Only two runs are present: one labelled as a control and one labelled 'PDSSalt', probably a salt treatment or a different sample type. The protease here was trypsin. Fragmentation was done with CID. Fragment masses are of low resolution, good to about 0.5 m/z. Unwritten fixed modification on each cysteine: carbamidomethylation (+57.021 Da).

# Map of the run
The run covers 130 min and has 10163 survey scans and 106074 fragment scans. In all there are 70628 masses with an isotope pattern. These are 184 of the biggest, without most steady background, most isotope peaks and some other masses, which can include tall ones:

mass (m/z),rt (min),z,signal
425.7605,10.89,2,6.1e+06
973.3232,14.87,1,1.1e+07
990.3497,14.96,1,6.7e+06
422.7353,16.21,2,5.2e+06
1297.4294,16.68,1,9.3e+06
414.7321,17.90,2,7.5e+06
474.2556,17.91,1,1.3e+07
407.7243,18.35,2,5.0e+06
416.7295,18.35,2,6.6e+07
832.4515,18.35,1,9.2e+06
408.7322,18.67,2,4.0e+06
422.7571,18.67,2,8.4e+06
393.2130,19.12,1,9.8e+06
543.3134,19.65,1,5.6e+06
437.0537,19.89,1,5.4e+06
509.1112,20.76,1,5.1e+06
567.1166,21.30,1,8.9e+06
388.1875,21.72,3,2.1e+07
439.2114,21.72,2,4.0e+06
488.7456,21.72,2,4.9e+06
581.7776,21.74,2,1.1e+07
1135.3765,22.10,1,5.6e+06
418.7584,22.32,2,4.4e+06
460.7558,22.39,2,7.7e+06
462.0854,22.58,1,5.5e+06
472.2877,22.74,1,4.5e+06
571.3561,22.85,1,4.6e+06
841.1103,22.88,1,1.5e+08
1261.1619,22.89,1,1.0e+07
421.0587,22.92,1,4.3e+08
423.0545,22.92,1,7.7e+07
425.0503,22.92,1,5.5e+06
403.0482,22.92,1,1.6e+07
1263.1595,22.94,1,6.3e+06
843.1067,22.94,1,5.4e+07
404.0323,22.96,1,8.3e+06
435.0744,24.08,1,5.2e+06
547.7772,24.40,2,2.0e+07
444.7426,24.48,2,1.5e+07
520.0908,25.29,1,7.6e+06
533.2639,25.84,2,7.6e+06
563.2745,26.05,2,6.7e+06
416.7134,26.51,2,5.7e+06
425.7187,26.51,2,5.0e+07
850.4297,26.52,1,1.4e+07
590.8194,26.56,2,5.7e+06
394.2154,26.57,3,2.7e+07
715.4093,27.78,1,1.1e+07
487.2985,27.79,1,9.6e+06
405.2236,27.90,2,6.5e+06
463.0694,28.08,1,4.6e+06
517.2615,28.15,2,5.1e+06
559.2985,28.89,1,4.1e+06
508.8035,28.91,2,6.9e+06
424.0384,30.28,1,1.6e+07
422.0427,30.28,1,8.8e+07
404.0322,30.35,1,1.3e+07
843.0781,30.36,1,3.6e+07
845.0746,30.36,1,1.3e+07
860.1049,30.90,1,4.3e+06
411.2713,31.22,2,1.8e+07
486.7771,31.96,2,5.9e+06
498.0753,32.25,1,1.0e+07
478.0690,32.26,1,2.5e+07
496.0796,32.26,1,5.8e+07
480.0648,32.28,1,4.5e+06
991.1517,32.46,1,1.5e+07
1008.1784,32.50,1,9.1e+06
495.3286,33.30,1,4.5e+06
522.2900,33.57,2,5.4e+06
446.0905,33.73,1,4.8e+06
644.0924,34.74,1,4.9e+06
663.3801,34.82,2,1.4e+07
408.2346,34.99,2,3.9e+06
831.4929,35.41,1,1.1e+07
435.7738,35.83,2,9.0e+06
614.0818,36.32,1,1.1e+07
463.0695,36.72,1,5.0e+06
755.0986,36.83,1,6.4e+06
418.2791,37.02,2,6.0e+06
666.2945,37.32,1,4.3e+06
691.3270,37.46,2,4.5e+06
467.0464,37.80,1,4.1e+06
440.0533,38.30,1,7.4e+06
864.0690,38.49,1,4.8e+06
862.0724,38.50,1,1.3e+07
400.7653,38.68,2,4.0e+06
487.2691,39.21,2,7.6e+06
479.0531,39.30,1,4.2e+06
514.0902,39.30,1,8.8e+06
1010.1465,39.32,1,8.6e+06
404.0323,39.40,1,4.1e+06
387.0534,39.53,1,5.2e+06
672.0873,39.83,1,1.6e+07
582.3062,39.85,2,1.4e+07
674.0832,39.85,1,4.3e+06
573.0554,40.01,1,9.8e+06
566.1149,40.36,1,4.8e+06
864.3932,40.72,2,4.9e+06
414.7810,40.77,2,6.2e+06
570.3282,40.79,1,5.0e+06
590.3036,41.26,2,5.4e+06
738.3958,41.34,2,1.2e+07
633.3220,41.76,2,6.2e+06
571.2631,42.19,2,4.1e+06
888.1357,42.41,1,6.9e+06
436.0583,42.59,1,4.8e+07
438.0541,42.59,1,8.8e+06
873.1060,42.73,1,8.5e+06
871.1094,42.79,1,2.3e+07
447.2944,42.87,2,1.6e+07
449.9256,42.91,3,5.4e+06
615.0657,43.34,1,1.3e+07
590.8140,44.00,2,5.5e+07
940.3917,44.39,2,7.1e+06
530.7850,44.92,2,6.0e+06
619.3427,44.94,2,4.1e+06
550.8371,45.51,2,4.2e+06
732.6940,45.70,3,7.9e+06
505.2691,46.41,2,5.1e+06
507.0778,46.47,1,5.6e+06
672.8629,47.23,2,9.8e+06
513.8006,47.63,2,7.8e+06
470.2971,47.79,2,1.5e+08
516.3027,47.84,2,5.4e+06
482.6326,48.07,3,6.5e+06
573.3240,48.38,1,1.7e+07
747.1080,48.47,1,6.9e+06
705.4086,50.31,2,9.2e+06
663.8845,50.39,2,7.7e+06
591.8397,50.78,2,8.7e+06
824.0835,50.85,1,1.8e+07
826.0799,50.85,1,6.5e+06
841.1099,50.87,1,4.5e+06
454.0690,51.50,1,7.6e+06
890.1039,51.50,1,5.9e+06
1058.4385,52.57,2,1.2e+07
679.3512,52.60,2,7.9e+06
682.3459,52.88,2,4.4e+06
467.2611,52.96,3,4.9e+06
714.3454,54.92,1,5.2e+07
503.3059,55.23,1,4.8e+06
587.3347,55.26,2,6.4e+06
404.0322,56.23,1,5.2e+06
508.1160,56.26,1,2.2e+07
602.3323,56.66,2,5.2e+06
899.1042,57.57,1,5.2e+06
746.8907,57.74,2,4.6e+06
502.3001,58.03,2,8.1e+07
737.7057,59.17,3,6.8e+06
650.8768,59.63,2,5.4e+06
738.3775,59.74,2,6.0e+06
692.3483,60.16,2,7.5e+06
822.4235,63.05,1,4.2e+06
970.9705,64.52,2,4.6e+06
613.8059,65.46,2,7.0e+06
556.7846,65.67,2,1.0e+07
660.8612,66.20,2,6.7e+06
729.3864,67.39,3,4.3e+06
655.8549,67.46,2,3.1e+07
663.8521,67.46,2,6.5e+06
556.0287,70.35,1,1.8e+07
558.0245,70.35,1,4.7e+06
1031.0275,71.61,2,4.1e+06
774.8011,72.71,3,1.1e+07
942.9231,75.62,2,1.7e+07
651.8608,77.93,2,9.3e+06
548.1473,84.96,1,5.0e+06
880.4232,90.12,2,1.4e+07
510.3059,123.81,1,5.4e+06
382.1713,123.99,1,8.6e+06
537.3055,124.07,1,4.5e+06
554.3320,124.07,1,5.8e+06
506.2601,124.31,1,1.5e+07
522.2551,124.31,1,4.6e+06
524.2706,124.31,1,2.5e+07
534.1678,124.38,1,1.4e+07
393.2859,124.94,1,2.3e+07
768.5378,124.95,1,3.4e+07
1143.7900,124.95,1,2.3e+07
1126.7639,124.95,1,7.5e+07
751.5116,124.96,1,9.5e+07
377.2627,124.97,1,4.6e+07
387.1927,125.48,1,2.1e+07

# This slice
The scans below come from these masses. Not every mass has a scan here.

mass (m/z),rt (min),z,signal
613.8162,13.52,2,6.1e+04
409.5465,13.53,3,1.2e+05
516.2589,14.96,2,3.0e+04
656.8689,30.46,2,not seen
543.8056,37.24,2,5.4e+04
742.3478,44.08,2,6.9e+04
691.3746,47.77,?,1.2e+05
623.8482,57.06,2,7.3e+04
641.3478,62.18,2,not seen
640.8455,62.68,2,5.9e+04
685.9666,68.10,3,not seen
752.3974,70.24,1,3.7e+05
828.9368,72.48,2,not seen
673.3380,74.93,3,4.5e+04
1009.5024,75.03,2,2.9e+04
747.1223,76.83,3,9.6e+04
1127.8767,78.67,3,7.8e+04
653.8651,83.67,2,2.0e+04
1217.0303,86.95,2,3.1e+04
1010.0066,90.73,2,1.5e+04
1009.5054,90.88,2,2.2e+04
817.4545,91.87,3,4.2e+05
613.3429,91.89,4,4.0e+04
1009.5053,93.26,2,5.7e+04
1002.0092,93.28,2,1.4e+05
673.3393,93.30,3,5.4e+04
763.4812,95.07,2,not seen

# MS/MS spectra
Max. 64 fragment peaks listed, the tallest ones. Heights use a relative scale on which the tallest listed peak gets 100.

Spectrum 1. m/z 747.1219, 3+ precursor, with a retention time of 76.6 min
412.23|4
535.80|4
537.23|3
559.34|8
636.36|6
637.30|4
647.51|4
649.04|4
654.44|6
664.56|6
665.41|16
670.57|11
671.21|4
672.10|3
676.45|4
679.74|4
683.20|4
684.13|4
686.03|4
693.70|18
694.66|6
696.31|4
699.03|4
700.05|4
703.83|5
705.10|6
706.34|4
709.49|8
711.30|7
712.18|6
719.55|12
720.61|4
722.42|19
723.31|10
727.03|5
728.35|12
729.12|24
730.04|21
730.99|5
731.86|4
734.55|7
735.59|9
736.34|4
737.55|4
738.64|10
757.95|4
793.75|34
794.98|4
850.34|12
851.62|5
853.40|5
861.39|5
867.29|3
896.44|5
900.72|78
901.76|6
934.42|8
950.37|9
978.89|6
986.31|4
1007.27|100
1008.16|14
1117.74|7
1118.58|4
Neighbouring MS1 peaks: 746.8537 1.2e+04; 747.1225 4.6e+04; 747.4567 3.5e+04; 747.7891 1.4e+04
Match: LLGGVTIAAGGVLPNIHSVLLPK [99%]
Fragment assignments: {"b(7)": 654.44, "y(12)(2+)": 665.41, "y(22)(3+)": 709.49, "y(14)(2+)": 722.42, "y(16)(2+) or y(7)": 793.75, "y(17)(2+)": 850.34, "y(18)(2+)": 900.72, "y(19)(2+)": 950.37, "y(21)(2+)": 1007.27, "y(10)": 1117.74, "y(10) iso1": 1118.58}

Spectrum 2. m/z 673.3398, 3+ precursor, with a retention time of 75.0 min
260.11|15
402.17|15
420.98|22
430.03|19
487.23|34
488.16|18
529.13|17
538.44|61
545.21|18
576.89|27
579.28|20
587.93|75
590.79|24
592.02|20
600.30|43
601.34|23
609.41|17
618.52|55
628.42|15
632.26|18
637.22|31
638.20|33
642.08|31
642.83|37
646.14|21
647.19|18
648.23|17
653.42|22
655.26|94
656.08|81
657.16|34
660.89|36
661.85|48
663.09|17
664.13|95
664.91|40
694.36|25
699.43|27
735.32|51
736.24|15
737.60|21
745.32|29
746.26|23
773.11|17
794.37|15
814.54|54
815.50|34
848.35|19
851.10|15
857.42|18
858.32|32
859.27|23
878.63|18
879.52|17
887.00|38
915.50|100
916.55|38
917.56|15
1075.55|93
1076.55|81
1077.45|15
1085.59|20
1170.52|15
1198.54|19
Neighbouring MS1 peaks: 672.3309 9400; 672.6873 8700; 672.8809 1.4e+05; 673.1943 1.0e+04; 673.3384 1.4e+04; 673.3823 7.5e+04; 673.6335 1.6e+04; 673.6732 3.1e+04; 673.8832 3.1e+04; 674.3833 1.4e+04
Match: MNDIAPNLTSLIGEM(ox)VGAR [90%]
Fragment assignments: {"y(4)": 402.17, "b(10)(2+)": 529.13, "b(5)": 545.21, "b(11)-18(2+)": 576.89, "y(12)(2+)": 632.26, "b(12)(2+)": 642.83, "b(13)-18(2+)": 661.85, "y(7)": 735.32, "y(7) iso1": 736.24, "y(14)(2+)": 737.60, "y(15)(2+)": 773.11, "y(8)": 848.35, "b(16)(2+)": 858.32, "y(17)(2+) or b(17)(2+)": 887.00, "b(11)": 1170.52}

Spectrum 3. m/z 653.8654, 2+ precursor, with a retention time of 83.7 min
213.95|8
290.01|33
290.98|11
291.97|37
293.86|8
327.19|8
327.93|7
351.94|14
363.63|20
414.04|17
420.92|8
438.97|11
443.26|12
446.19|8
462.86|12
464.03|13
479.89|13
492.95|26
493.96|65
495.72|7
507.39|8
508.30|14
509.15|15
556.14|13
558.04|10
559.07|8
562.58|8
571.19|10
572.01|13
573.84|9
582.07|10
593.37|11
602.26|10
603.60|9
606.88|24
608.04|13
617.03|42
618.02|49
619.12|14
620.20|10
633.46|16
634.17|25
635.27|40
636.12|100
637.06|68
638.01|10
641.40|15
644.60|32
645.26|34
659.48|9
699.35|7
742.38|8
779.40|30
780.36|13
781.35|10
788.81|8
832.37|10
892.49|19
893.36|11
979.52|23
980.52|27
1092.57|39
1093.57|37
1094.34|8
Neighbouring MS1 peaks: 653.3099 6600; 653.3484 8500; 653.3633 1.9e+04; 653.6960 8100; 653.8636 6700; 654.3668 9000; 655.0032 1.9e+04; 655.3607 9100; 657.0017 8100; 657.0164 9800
Match: NVLSLWFEGLK selected as M+1 [80%]
Fragment assignments: {"b(3)": 327.19, "y(4)": 446.19, "y(5)": 593.37, "p-18(2+)": 644.60, "p-17(2+)": 645.26, "y(6)": 779.40, "y(6) iso1": 780.36, "y(7)": 892.49, "y(7) iso1": 893.36, "y(8)": 979.52, "y(9)": 1092.57}

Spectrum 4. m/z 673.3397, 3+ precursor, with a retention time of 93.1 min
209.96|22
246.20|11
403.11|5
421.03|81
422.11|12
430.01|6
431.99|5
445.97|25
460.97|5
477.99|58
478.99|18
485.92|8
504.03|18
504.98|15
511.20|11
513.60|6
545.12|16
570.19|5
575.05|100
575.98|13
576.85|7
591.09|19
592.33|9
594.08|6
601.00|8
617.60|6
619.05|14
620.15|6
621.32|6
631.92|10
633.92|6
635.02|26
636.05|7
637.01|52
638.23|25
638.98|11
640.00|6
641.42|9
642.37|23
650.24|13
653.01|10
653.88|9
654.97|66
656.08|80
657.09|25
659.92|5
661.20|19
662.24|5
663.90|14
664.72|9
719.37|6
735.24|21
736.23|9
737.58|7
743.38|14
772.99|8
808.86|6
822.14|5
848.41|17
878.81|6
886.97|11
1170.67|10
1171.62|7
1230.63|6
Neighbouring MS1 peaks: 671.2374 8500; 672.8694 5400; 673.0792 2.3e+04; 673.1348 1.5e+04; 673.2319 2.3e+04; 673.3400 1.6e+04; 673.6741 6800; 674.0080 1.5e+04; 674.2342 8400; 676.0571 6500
The same precursor as scan 2, but 18 min later. Shared peaks include that scan's b(5), b(11), y(7), y(8), y(12)(2+), y(14)(2+) and y(15)(2+).
Match: MNDIAPNLTSLIGEM(ox)VGAR [90%]
Fragment assignments: {"y(2)": 246.20, "b(9)(2+)": 485.92, "b(5)": 545.12, "y(11)(2+)": 575.05, "y(12)(2+)": 631.92, "b(6) or b(12)(2+)": 642.37, "y(6)-17": 661.20, "y(6)-17 iso1": 662.24, "y(7)": 735.24, "y(7) iso1": 736.23, "y(14)(2+)": 737.58, "y(15)(2+)": 772.99, "b(15)(2+)": 808.86, "y(8)": 848.41, "y(17)(2+) or b(17)(2+)": 886.97, "b(11)": 1170.67, "b(11) iso1": 1171.62}

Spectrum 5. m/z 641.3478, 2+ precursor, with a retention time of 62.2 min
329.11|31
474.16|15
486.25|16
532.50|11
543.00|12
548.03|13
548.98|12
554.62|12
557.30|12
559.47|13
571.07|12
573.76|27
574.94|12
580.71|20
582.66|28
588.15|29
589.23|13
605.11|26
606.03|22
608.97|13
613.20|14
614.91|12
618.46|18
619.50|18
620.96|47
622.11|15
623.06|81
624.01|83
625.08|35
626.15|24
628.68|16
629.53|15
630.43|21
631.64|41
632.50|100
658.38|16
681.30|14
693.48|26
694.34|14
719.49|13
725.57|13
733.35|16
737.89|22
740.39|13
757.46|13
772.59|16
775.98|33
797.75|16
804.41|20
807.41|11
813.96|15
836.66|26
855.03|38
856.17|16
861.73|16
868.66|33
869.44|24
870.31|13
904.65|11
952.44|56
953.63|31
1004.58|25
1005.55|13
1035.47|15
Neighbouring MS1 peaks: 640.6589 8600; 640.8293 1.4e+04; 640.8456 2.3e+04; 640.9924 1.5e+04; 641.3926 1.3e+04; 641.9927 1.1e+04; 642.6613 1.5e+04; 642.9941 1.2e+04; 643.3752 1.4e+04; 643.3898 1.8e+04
Match: unassigned

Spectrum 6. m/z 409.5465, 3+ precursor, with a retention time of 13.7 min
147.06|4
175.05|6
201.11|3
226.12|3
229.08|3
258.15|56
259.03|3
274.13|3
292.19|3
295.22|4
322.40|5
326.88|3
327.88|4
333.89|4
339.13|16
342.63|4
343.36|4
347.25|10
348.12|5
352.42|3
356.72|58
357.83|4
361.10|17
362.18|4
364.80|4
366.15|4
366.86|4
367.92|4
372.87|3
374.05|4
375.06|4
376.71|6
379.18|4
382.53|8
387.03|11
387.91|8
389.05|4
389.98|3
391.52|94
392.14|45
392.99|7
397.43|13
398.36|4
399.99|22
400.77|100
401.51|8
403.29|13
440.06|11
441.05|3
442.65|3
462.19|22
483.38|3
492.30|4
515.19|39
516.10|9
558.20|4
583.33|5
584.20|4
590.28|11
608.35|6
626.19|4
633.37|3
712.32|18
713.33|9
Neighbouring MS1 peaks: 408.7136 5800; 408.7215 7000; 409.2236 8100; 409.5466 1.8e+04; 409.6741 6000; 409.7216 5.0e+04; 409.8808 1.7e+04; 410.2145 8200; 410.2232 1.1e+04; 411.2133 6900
Match: KPVEEEPAAEK [95%]
Fragment assignments: {"y(1)": 147.06, "b(2)": 226.12, "y(5)(2+)": 258.15, "y(3)": 347.25, "b(6)(2+)": 356.72, "y(7)(2+)": 387.03, "y(5)": 515.19, "y(5) iso1": 516.10, "b(5)": 583.33, "b(6)": 712.32, "b(6) iso1": 713.33}

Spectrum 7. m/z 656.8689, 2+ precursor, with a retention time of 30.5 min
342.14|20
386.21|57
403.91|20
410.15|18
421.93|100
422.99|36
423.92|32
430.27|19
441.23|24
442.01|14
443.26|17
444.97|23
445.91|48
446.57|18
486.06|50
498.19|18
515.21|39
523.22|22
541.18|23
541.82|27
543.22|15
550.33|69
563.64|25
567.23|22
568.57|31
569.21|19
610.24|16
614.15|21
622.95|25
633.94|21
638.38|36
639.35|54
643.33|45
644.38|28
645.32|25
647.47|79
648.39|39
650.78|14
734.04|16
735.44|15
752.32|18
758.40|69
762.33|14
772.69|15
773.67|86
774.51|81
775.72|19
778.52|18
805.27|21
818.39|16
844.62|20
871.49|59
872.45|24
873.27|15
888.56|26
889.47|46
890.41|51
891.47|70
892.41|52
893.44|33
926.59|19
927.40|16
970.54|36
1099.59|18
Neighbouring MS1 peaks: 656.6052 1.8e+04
Match: LVEVIDKEPNR selected as M+1 [99%]
Fragment assignments: {"b(3)": 342.14, "y(3)": 386.21, "b(4)": 441.23, "y(8)(2+)": 486.06, "y(4)-17": 498.19, "y(4)": 515.21, "y(9)(2+)": 550.33, "y(5)": 643.33, "p-18(2+)": 647.47, "y(6)": 758.40, "y(7)": 871.49, "y(7) iso1": 872.45, "b(8)": 926.59, "y(8)": 970.54, "y(9)": 1099.59}

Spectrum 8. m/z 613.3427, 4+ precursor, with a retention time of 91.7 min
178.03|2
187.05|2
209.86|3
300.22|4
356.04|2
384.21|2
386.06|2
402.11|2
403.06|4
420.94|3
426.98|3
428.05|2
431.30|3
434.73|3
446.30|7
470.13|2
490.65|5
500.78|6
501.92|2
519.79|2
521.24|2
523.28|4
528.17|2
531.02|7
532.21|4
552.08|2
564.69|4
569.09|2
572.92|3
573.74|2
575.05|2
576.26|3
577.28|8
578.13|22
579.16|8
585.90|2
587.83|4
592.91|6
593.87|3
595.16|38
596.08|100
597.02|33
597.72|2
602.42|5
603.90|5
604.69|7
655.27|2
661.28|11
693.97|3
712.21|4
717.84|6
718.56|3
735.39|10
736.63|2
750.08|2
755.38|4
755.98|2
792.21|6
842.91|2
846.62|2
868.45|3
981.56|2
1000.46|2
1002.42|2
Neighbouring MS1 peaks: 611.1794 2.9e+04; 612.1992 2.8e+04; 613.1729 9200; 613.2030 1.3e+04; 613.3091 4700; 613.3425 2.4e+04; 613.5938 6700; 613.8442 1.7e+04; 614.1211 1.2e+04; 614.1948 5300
Match: DAIAVVAEVLNQVKPEEITGVAGK [99%]
Fragment assignments: {"b(3)": 300.22, "y(5)": 431.30, "y(19)(3+)": 661.28, "y(14)(2+)": 735.39, "b(9)": 868.45}

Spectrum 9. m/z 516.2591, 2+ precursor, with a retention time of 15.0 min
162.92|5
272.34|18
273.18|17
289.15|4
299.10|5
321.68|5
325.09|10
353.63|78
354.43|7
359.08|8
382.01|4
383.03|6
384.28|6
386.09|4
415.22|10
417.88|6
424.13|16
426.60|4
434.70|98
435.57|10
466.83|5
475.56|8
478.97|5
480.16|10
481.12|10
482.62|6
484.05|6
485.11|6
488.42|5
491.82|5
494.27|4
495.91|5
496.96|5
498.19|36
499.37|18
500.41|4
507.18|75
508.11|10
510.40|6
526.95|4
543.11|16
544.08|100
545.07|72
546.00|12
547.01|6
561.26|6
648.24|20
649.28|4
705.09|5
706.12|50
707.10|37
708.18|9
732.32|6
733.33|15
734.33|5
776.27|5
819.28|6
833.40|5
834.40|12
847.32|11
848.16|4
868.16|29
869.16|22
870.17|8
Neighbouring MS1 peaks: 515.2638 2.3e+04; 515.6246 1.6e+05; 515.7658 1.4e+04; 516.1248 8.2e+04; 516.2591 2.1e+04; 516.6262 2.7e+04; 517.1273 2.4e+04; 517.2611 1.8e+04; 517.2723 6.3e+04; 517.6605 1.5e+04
Match: LAAQSSDSPR [99%]
Fragment assignments: {"y(2) or y(5)-18(2+)": 272.34, "y(6)(2+)": 325.09, "y(3)": 359.08, "b(4)": 384.28, "y(8)-18(2+)": 415.22, "y(8)(2+)": 424.13, "p-18(2+)": 507.18, "y(5)": 561.26, "y(6)": 648.24, "y(6) iso1": 649.28, "a(8)": 732.32, "y(7)": 776.27, "y(8)": 847.32, "y(8) iso1": 848.16}

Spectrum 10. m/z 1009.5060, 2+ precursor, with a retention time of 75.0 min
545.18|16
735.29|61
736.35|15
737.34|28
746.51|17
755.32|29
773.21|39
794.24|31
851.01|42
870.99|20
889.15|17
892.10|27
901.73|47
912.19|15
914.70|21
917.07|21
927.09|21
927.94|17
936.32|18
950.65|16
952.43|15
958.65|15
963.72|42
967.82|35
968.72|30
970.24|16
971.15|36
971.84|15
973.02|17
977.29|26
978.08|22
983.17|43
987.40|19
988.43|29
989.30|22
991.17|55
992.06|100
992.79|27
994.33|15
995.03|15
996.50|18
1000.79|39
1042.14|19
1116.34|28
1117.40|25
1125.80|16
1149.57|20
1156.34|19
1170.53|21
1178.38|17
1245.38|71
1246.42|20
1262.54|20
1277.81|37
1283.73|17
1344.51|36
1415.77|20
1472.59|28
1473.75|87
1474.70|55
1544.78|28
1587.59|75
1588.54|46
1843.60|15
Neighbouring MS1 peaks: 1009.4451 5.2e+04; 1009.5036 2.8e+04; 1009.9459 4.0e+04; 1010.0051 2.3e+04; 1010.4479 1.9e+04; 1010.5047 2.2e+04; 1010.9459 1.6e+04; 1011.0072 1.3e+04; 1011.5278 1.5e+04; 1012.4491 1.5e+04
Same neutral mass as scan 2, at another charge and at about the same time. Shared peaks include scan 2's b(5), b(11), y(7), y(14)(2+) and y(15)(2+).
Match: MNDIAPNLTSLIGEM(ox)VGAR [90%]
Fragment assignments: {"b(5)": 545.18, "y(7)": 735.29, "y(7) iso1": 736.35, "y(14)(2+)": 737.34, "y(15)(2+)": 773.21, "b(9)-18": 952.43, "p-18(2+)": 1000.79, "y(11)": 1149.57, "b(11)": 1170.53, "y(12)": 1262.54, "b(12)": 1283.73, "y(14)": 1473.75, "y(14) iso1": 1474.70, "y(15)": 1544.78}

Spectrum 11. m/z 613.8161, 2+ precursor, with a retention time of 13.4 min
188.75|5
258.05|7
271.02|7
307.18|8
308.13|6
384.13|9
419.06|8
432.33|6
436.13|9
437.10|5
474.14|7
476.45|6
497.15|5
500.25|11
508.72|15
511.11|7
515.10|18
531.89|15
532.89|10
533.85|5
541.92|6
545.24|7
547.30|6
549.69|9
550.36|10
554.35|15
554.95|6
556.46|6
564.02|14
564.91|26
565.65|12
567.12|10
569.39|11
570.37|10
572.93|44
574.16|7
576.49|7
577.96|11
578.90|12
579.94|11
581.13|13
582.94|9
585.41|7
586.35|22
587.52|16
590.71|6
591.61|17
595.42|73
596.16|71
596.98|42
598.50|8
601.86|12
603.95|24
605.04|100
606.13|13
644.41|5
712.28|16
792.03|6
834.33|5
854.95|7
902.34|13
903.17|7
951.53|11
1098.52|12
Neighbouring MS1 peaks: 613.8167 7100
Match: KPVEEEPAAEK [98%]
Fragment assignments: {"b(3)-18": 307.18, "b(4)-18": 436.13, "y(5)-18": 497.15, "y(5)": 515.10, "y(10)(2+)": 549.69, "p-18(2+)": 605.04, "y(6)": 644.41, "b(6)": 712.28, "y(8)": 902.34, "y(8) iso1": 903.17, "b(9)": 951.53, "y(10)": 1098.52}

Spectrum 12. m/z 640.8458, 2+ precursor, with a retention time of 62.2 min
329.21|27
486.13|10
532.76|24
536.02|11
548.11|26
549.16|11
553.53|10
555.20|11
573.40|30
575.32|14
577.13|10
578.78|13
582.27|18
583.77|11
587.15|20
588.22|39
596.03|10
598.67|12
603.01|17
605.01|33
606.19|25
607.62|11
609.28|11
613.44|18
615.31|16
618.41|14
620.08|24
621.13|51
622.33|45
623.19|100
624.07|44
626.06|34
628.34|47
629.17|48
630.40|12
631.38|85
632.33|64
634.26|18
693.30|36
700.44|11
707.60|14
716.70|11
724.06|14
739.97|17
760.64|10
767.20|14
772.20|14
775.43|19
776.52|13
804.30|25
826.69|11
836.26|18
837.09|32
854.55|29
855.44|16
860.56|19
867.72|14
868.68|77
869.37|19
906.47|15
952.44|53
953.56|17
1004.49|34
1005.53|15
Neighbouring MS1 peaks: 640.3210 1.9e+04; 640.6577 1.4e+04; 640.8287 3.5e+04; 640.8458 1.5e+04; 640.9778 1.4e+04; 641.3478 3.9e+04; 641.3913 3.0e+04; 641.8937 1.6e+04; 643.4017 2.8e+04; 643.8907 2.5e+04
Match: no peptide assigned

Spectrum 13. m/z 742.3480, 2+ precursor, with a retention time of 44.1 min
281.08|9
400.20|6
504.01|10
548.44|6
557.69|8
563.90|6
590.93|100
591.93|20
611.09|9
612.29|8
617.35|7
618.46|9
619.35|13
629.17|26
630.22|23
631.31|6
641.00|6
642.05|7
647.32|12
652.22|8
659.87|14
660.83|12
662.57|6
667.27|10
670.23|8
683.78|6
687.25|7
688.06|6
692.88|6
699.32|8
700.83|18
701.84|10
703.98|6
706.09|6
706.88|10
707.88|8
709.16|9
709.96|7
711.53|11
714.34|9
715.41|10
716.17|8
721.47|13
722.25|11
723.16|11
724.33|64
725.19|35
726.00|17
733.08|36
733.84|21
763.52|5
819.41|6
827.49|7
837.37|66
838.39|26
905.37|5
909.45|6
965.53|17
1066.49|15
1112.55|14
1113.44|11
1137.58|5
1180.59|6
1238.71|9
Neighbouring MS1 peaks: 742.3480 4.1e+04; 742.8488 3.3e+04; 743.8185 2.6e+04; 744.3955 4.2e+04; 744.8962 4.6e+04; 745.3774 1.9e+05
Match: MNTATGAPPDYFAK [90%]
Fragment assignments: {"b(4)-18": 400.20, "a(6)": 548.44, "b(7)-18": 629.17, "b(7)": 647.32, "p-18(2+)": 733.08, "y(7)-18": 819.41, "y(7)": 837.37, "y(7) iso1": 838.39, "y(9)": 965.53, "y(10)": 1066.49, "y(11)": 1137.58, "y(12)": 1238.71}

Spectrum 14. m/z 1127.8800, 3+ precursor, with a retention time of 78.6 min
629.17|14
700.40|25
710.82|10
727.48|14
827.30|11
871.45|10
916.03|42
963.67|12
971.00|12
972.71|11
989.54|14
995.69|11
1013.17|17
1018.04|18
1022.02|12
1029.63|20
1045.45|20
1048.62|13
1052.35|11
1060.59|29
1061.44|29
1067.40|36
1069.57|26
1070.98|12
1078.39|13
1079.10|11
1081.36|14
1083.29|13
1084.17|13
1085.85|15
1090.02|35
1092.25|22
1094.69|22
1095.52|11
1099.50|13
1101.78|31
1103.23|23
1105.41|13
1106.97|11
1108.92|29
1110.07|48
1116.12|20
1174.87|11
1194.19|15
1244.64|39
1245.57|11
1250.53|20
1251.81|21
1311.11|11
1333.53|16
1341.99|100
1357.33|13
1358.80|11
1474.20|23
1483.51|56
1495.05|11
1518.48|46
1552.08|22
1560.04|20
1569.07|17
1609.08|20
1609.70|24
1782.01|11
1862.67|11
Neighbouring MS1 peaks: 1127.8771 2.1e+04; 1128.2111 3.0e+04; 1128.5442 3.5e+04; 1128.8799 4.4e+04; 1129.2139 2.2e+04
Match: STLDPSVYGDQSSTITEDQIQQNLEDGLTVK [90%]
Fragment assignments: {"b(7)": 700.40, "b(16)(2+)": 827.30, "y(16)(2+)": 916.03, "y(17)-18(2+)": 963.67, "y(17)(2+)": 972.71, "b(19)(2+)": 1013.17, "b(20)-18(2+)": 1060.59, "b(20)(2+)": 1069.57, "y(10)-17": 1099.50, "y(20)(2+)": 1110.07, "y(11)": 1244.64, "y(11) iso1": 1245.57, "b(12)": 1250.53, "b(24)(2+)": 1311.11, "y(24)(2+)": 1341.99, "y(27)(2+)": 1483.51, "b(28)(2+)": 1518.48, "b(29)(2+)": 1569.07, "b(17)": 1782.01}

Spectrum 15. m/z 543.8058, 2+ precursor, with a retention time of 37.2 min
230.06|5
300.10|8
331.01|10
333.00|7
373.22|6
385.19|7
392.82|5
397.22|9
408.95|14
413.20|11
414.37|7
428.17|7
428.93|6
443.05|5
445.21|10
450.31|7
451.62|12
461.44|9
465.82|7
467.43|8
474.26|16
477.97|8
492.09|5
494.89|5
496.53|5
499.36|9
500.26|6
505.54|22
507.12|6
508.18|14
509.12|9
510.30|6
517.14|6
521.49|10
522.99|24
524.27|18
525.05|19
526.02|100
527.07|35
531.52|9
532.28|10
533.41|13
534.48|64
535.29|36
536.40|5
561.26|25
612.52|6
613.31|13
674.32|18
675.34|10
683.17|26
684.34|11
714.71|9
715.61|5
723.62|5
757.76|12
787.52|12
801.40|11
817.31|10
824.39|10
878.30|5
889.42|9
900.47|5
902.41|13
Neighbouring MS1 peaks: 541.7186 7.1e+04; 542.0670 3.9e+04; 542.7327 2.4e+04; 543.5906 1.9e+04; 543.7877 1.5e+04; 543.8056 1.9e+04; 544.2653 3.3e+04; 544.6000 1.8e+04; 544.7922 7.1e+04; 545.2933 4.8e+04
Match: GEIIISTPEK [99%]
Fragment assignments: {"b(3)": 300.10, "y(3)": 373.22, "a(4)": 385.19, "b(4)": 413.20, "y(4)": 474.26, "b(5)-18": 508.18, "p-18(2+)": 534.48, "y(5)": 561.26, "b(6)": 613.31, "y(6)": 674.32, "y(6) iso1": 675.34, "y(7)": 787.52, "y(8)": 900.47}

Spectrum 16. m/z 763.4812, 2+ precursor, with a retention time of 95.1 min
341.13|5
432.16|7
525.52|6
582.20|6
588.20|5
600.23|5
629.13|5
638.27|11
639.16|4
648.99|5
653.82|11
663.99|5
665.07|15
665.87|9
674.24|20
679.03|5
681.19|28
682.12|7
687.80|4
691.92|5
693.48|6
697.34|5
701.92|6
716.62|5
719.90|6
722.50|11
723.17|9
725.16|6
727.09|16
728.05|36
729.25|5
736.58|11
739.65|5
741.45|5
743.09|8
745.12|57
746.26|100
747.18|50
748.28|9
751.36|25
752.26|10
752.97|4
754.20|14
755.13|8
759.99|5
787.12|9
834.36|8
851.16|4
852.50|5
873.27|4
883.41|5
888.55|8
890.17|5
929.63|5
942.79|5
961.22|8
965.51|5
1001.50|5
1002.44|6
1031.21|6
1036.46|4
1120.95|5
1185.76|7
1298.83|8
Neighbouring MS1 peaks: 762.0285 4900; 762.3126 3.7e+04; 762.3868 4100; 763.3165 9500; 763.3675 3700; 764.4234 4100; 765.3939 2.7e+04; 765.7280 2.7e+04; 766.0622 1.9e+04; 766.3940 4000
Match: VQLLALTLLETAIK [99%]
Fragment assignments: {"b(3)": 341.13, "y(4)": 432.16, "b(6)": 638.27, "b(6) iso1": 639.16, "y(6)": 674.24, "b(7)-17": 722.50, "p-18(2+)": 754.20, "y(7)": 787.12, "b(8)-18": 834.36, "b(8)": 852.50, "y(8)": 888.55, "b(9)": 965.51, "y(9)": 1001.50, "y(11)": 1185.76, "y(12)": 1298.83}

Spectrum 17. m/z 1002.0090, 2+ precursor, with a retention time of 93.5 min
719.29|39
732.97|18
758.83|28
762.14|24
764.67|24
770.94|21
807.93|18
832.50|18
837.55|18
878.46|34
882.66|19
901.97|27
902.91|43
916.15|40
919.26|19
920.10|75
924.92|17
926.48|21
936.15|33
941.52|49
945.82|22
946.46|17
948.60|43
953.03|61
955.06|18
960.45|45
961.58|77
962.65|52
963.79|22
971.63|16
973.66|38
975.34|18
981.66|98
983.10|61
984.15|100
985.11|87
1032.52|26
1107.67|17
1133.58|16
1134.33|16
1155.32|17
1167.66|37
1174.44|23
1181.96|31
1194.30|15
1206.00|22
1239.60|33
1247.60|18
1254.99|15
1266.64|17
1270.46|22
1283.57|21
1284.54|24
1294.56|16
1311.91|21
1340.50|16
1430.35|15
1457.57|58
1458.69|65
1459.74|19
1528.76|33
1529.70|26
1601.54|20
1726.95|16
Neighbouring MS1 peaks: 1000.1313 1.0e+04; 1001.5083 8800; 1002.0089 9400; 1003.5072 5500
Match: MNDIAPNLTSLIGEMVGAR selected as M+1 [90%]
Fragment assignments: {"y(7)": 719.29, "y(8)": 832.50, "y(18)(2+)": 936.15, "y(10)": 1032.52, "y(11)": 1133.58, "b(12)-17": 1266.64, "b(12)": 1283.57, "b(13)": 1340.50, "y(14)": 1457.57, "y(14) iso1": 1458.69, "y(15)": 1528.76, "y(15) iso1": 1529.70}

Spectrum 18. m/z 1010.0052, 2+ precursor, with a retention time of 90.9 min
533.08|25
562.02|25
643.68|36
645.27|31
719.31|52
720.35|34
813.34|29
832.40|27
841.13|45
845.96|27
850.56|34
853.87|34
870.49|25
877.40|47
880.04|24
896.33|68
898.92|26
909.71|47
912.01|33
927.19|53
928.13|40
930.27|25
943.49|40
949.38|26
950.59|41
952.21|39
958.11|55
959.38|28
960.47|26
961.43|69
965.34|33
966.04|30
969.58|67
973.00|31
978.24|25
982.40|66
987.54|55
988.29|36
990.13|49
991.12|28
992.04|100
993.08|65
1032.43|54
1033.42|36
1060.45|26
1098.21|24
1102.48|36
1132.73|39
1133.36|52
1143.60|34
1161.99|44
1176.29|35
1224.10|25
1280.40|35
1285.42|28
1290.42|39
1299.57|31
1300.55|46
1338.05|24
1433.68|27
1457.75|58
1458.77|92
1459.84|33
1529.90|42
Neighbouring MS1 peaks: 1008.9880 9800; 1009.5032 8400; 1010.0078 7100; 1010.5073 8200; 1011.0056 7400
Match: M(ox)NDIAPNLTSLIGEMVGAR selected as M+1 [70%]
Fragment assignments: {"y(5) or a(5)": 533.08, "y(7)": 719.31, "y(8)": 832.40, "y(10)": 1032.43, "y(10) iso1": 1033.42, "y(11)": 1133.36, "b(12)": 1299.57, "y(14)": 1457.75}

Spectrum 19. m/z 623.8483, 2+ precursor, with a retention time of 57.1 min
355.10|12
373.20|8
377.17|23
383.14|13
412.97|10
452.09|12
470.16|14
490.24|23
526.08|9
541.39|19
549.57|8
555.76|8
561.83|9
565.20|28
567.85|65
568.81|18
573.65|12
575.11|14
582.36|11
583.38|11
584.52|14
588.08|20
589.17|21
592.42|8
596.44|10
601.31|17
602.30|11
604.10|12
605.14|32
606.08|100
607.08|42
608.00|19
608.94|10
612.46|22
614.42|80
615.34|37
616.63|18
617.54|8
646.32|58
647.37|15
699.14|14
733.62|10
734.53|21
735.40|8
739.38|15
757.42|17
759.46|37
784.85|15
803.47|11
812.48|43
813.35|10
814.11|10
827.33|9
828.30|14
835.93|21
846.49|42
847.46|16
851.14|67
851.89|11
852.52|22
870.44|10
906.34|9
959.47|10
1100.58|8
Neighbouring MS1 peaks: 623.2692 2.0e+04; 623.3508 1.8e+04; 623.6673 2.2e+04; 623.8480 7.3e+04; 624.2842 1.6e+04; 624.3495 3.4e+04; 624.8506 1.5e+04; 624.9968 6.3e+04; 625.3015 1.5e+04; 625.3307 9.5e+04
Match: ESALSLGVLTEK [99%]
Fragment assignments: {"a(4)": 373.20, "y(3)": 377.17, "b(4)-18": 383.14, "b(5)-18": 470.16, "y(4)": 490.24, "b(6)": 601.31, "p-18(2+)": 614.42, "y(6)": 646.32, "y(6) iso1": 647.37, "b(8)-18": 739.38, "b(8)": 757.42, "y(7)": 759.46, "y(8)": 846.49, "y(8) iso1": 847.46, "b(9)-18": 852.52, "b(9)": 870.44, "y(9)": 959.47}

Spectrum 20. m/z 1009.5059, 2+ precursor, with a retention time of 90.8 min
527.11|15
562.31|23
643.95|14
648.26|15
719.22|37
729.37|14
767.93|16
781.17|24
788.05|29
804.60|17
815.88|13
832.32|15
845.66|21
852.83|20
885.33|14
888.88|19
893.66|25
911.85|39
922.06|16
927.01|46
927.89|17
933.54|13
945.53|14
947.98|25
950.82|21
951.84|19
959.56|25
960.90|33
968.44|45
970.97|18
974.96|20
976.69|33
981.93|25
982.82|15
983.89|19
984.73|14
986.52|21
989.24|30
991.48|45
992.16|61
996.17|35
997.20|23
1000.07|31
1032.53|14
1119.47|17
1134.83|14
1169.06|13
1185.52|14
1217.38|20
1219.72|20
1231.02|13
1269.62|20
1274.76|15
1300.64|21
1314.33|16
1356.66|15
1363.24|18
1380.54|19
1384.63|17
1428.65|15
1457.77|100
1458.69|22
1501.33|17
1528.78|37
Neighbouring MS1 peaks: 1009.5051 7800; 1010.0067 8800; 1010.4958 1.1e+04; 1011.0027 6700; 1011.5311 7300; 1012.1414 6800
Match: M(ox)NDIAPNLTSLIGEMVGAR [90%]
Fragment assignments: {"y(7)": 719.22, "y(14)(2+)": 729.37, "y(8)": 832.32, "b(8)": 885.33, "y(9)": 945.53, "b(9)-18": 968.44, "b(9)": 986.52, "p-18(2+)": 1000.07, "y(10)": 1032.53, "b(13)": 1356.66, "y(14)": 1457.77, "y(14) iso1": 1458.69, "y(15)": 1528.78}

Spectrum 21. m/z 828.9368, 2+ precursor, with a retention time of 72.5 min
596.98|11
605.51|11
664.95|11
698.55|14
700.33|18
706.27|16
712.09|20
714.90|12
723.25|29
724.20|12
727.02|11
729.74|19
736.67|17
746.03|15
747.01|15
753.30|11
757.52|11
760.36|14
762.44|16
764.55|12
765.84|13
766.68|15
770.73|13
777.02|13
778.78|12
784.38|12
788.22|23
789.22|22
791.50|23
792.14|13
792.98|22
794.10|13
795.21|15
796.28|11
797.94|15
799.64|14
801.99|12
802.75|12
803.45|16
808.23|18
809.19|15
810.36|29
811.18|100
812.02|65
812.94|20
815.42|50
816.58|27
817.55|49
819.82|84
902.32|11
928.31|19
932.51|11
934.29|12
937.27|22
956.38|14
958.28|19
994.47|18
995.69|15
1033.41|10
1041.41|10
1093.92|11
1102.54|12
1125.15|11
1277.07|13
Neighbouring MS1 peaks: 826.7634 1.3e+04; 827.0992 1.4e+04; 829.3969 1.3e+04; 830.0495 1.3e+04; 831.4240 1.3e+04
Match: no confident match

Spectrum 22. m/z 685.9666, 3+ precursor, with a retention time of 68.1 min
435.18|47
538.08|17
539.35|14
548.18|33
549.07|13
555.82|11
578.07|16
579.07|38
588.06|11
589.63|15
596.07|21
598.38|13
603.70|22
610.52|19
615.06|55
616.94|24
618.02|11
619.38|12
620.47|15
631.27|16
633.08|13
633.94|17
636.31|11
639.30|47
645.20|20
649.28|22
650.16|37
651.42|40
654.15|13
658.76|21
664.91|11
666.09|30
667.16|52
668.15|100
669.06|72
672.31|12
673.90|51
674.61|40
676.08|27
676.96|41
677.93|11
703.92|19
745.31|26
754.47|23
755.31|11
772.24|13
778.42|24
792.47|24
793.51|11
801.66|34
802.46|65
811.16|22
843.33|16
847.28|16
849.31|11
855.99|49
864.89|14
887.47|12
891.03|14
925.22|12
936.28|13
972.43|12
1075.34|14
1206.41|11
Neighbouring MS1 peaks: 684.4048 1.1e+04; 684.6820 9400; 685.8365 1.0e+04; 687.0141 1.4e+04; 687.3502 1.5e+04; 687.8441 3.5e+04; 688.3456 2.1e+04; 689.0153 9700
Match: no confident match

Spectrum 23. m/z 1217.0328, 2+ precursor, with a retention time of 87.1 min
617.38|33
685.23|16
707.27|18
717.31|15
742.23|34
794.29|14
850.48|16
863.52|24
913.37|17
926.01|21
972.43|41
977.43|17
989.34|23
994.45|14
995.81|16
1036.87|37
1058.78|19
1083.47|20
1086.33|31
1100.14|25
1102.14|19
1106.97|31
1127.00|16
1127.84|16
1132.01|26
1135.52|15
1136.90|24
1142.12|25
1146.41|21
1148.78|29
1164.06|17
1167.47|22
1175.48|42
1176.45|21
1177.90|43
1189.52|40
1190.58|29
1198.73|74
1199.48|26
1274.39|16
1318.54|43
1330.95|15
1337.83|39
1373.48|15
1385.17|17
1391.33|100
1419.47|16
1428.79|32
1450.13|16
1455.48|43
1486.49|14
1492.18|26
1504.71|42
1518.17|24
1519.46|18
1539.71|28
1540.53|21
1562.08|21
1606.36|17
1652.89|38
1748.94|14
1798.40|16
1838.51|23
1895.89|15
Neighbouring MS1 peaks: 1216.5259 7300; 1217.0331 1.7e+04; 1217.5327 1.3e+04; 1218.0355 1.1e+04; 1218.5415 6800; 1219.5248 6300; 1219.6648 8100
Match: AWYQTMISDSDYTEFDVFSK [75%]
Fragment assignments: {"y(6)": 742.23, "y(8)": 972.43, "y(9)": 1135.52, "y(11)": 1337.83, "y(13)": 1539.71, "y(13) iso1": 1540.53, "y(14)": 1652.89}

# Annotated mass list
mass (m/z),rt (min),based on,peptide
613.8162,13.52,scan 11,KPVEEEPAAEK
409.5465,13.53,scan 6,KPVEEEPAAEK
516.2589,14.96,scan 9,LAAQSSDSPR
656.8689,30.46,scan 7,LVEVIDKEPNR selected as M+1
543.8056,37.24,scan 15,GEIIISTPEK
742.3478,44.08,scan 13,MNTATGAPPDYFAK
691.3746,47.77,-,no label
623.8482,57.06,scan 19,ESALSLGVLTEK
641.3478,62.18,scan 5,no label
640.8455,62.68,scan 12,no label
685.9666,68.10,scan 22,no label
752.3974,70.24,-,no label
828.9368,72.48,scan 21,no label
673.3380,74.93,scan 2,MNDIAPNLTSLIGEM(ox)VGAR
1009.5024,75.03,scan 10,MNDIAPNLTSLIGEM(ox)VGAR
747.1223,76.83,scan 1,LLGGVTIAAGGVLPNIHSVLLPK
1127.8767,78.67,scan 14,STLDPSVYGDQSSTITEDQIQQNLEDGLTVK
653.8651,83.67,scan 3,NVLSLWFEGLK selected as M+1 (uncertain)
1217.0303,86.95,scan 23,AWYQTMISDSDYTEFDVFSK (uncertain)
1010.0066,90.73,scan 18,M(ox)NDIAPNLTSLIGEMVGAR selected as M+1 (uncertain)
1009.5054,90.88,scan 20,M(ox)NDIAPNLTSLIGEMVGAR
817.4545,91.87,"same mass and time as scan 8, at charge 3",DAIAVVAEVLNQVKPEEITGVAGK
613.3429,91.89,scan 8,DAIAVVAEVLNQVKPEEITGVAGK
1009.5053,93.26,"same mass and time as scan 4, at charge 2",MNDIAPNLTSLIGEM(ox)VGAR
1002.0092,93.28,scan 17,MNDIAPNLTSLIGEMVGAR selected as M+1
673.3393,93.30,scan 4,MNDIAPNLTSLIGEM(ox)VGAR
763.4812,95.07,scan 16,VQLLALTLLETAIK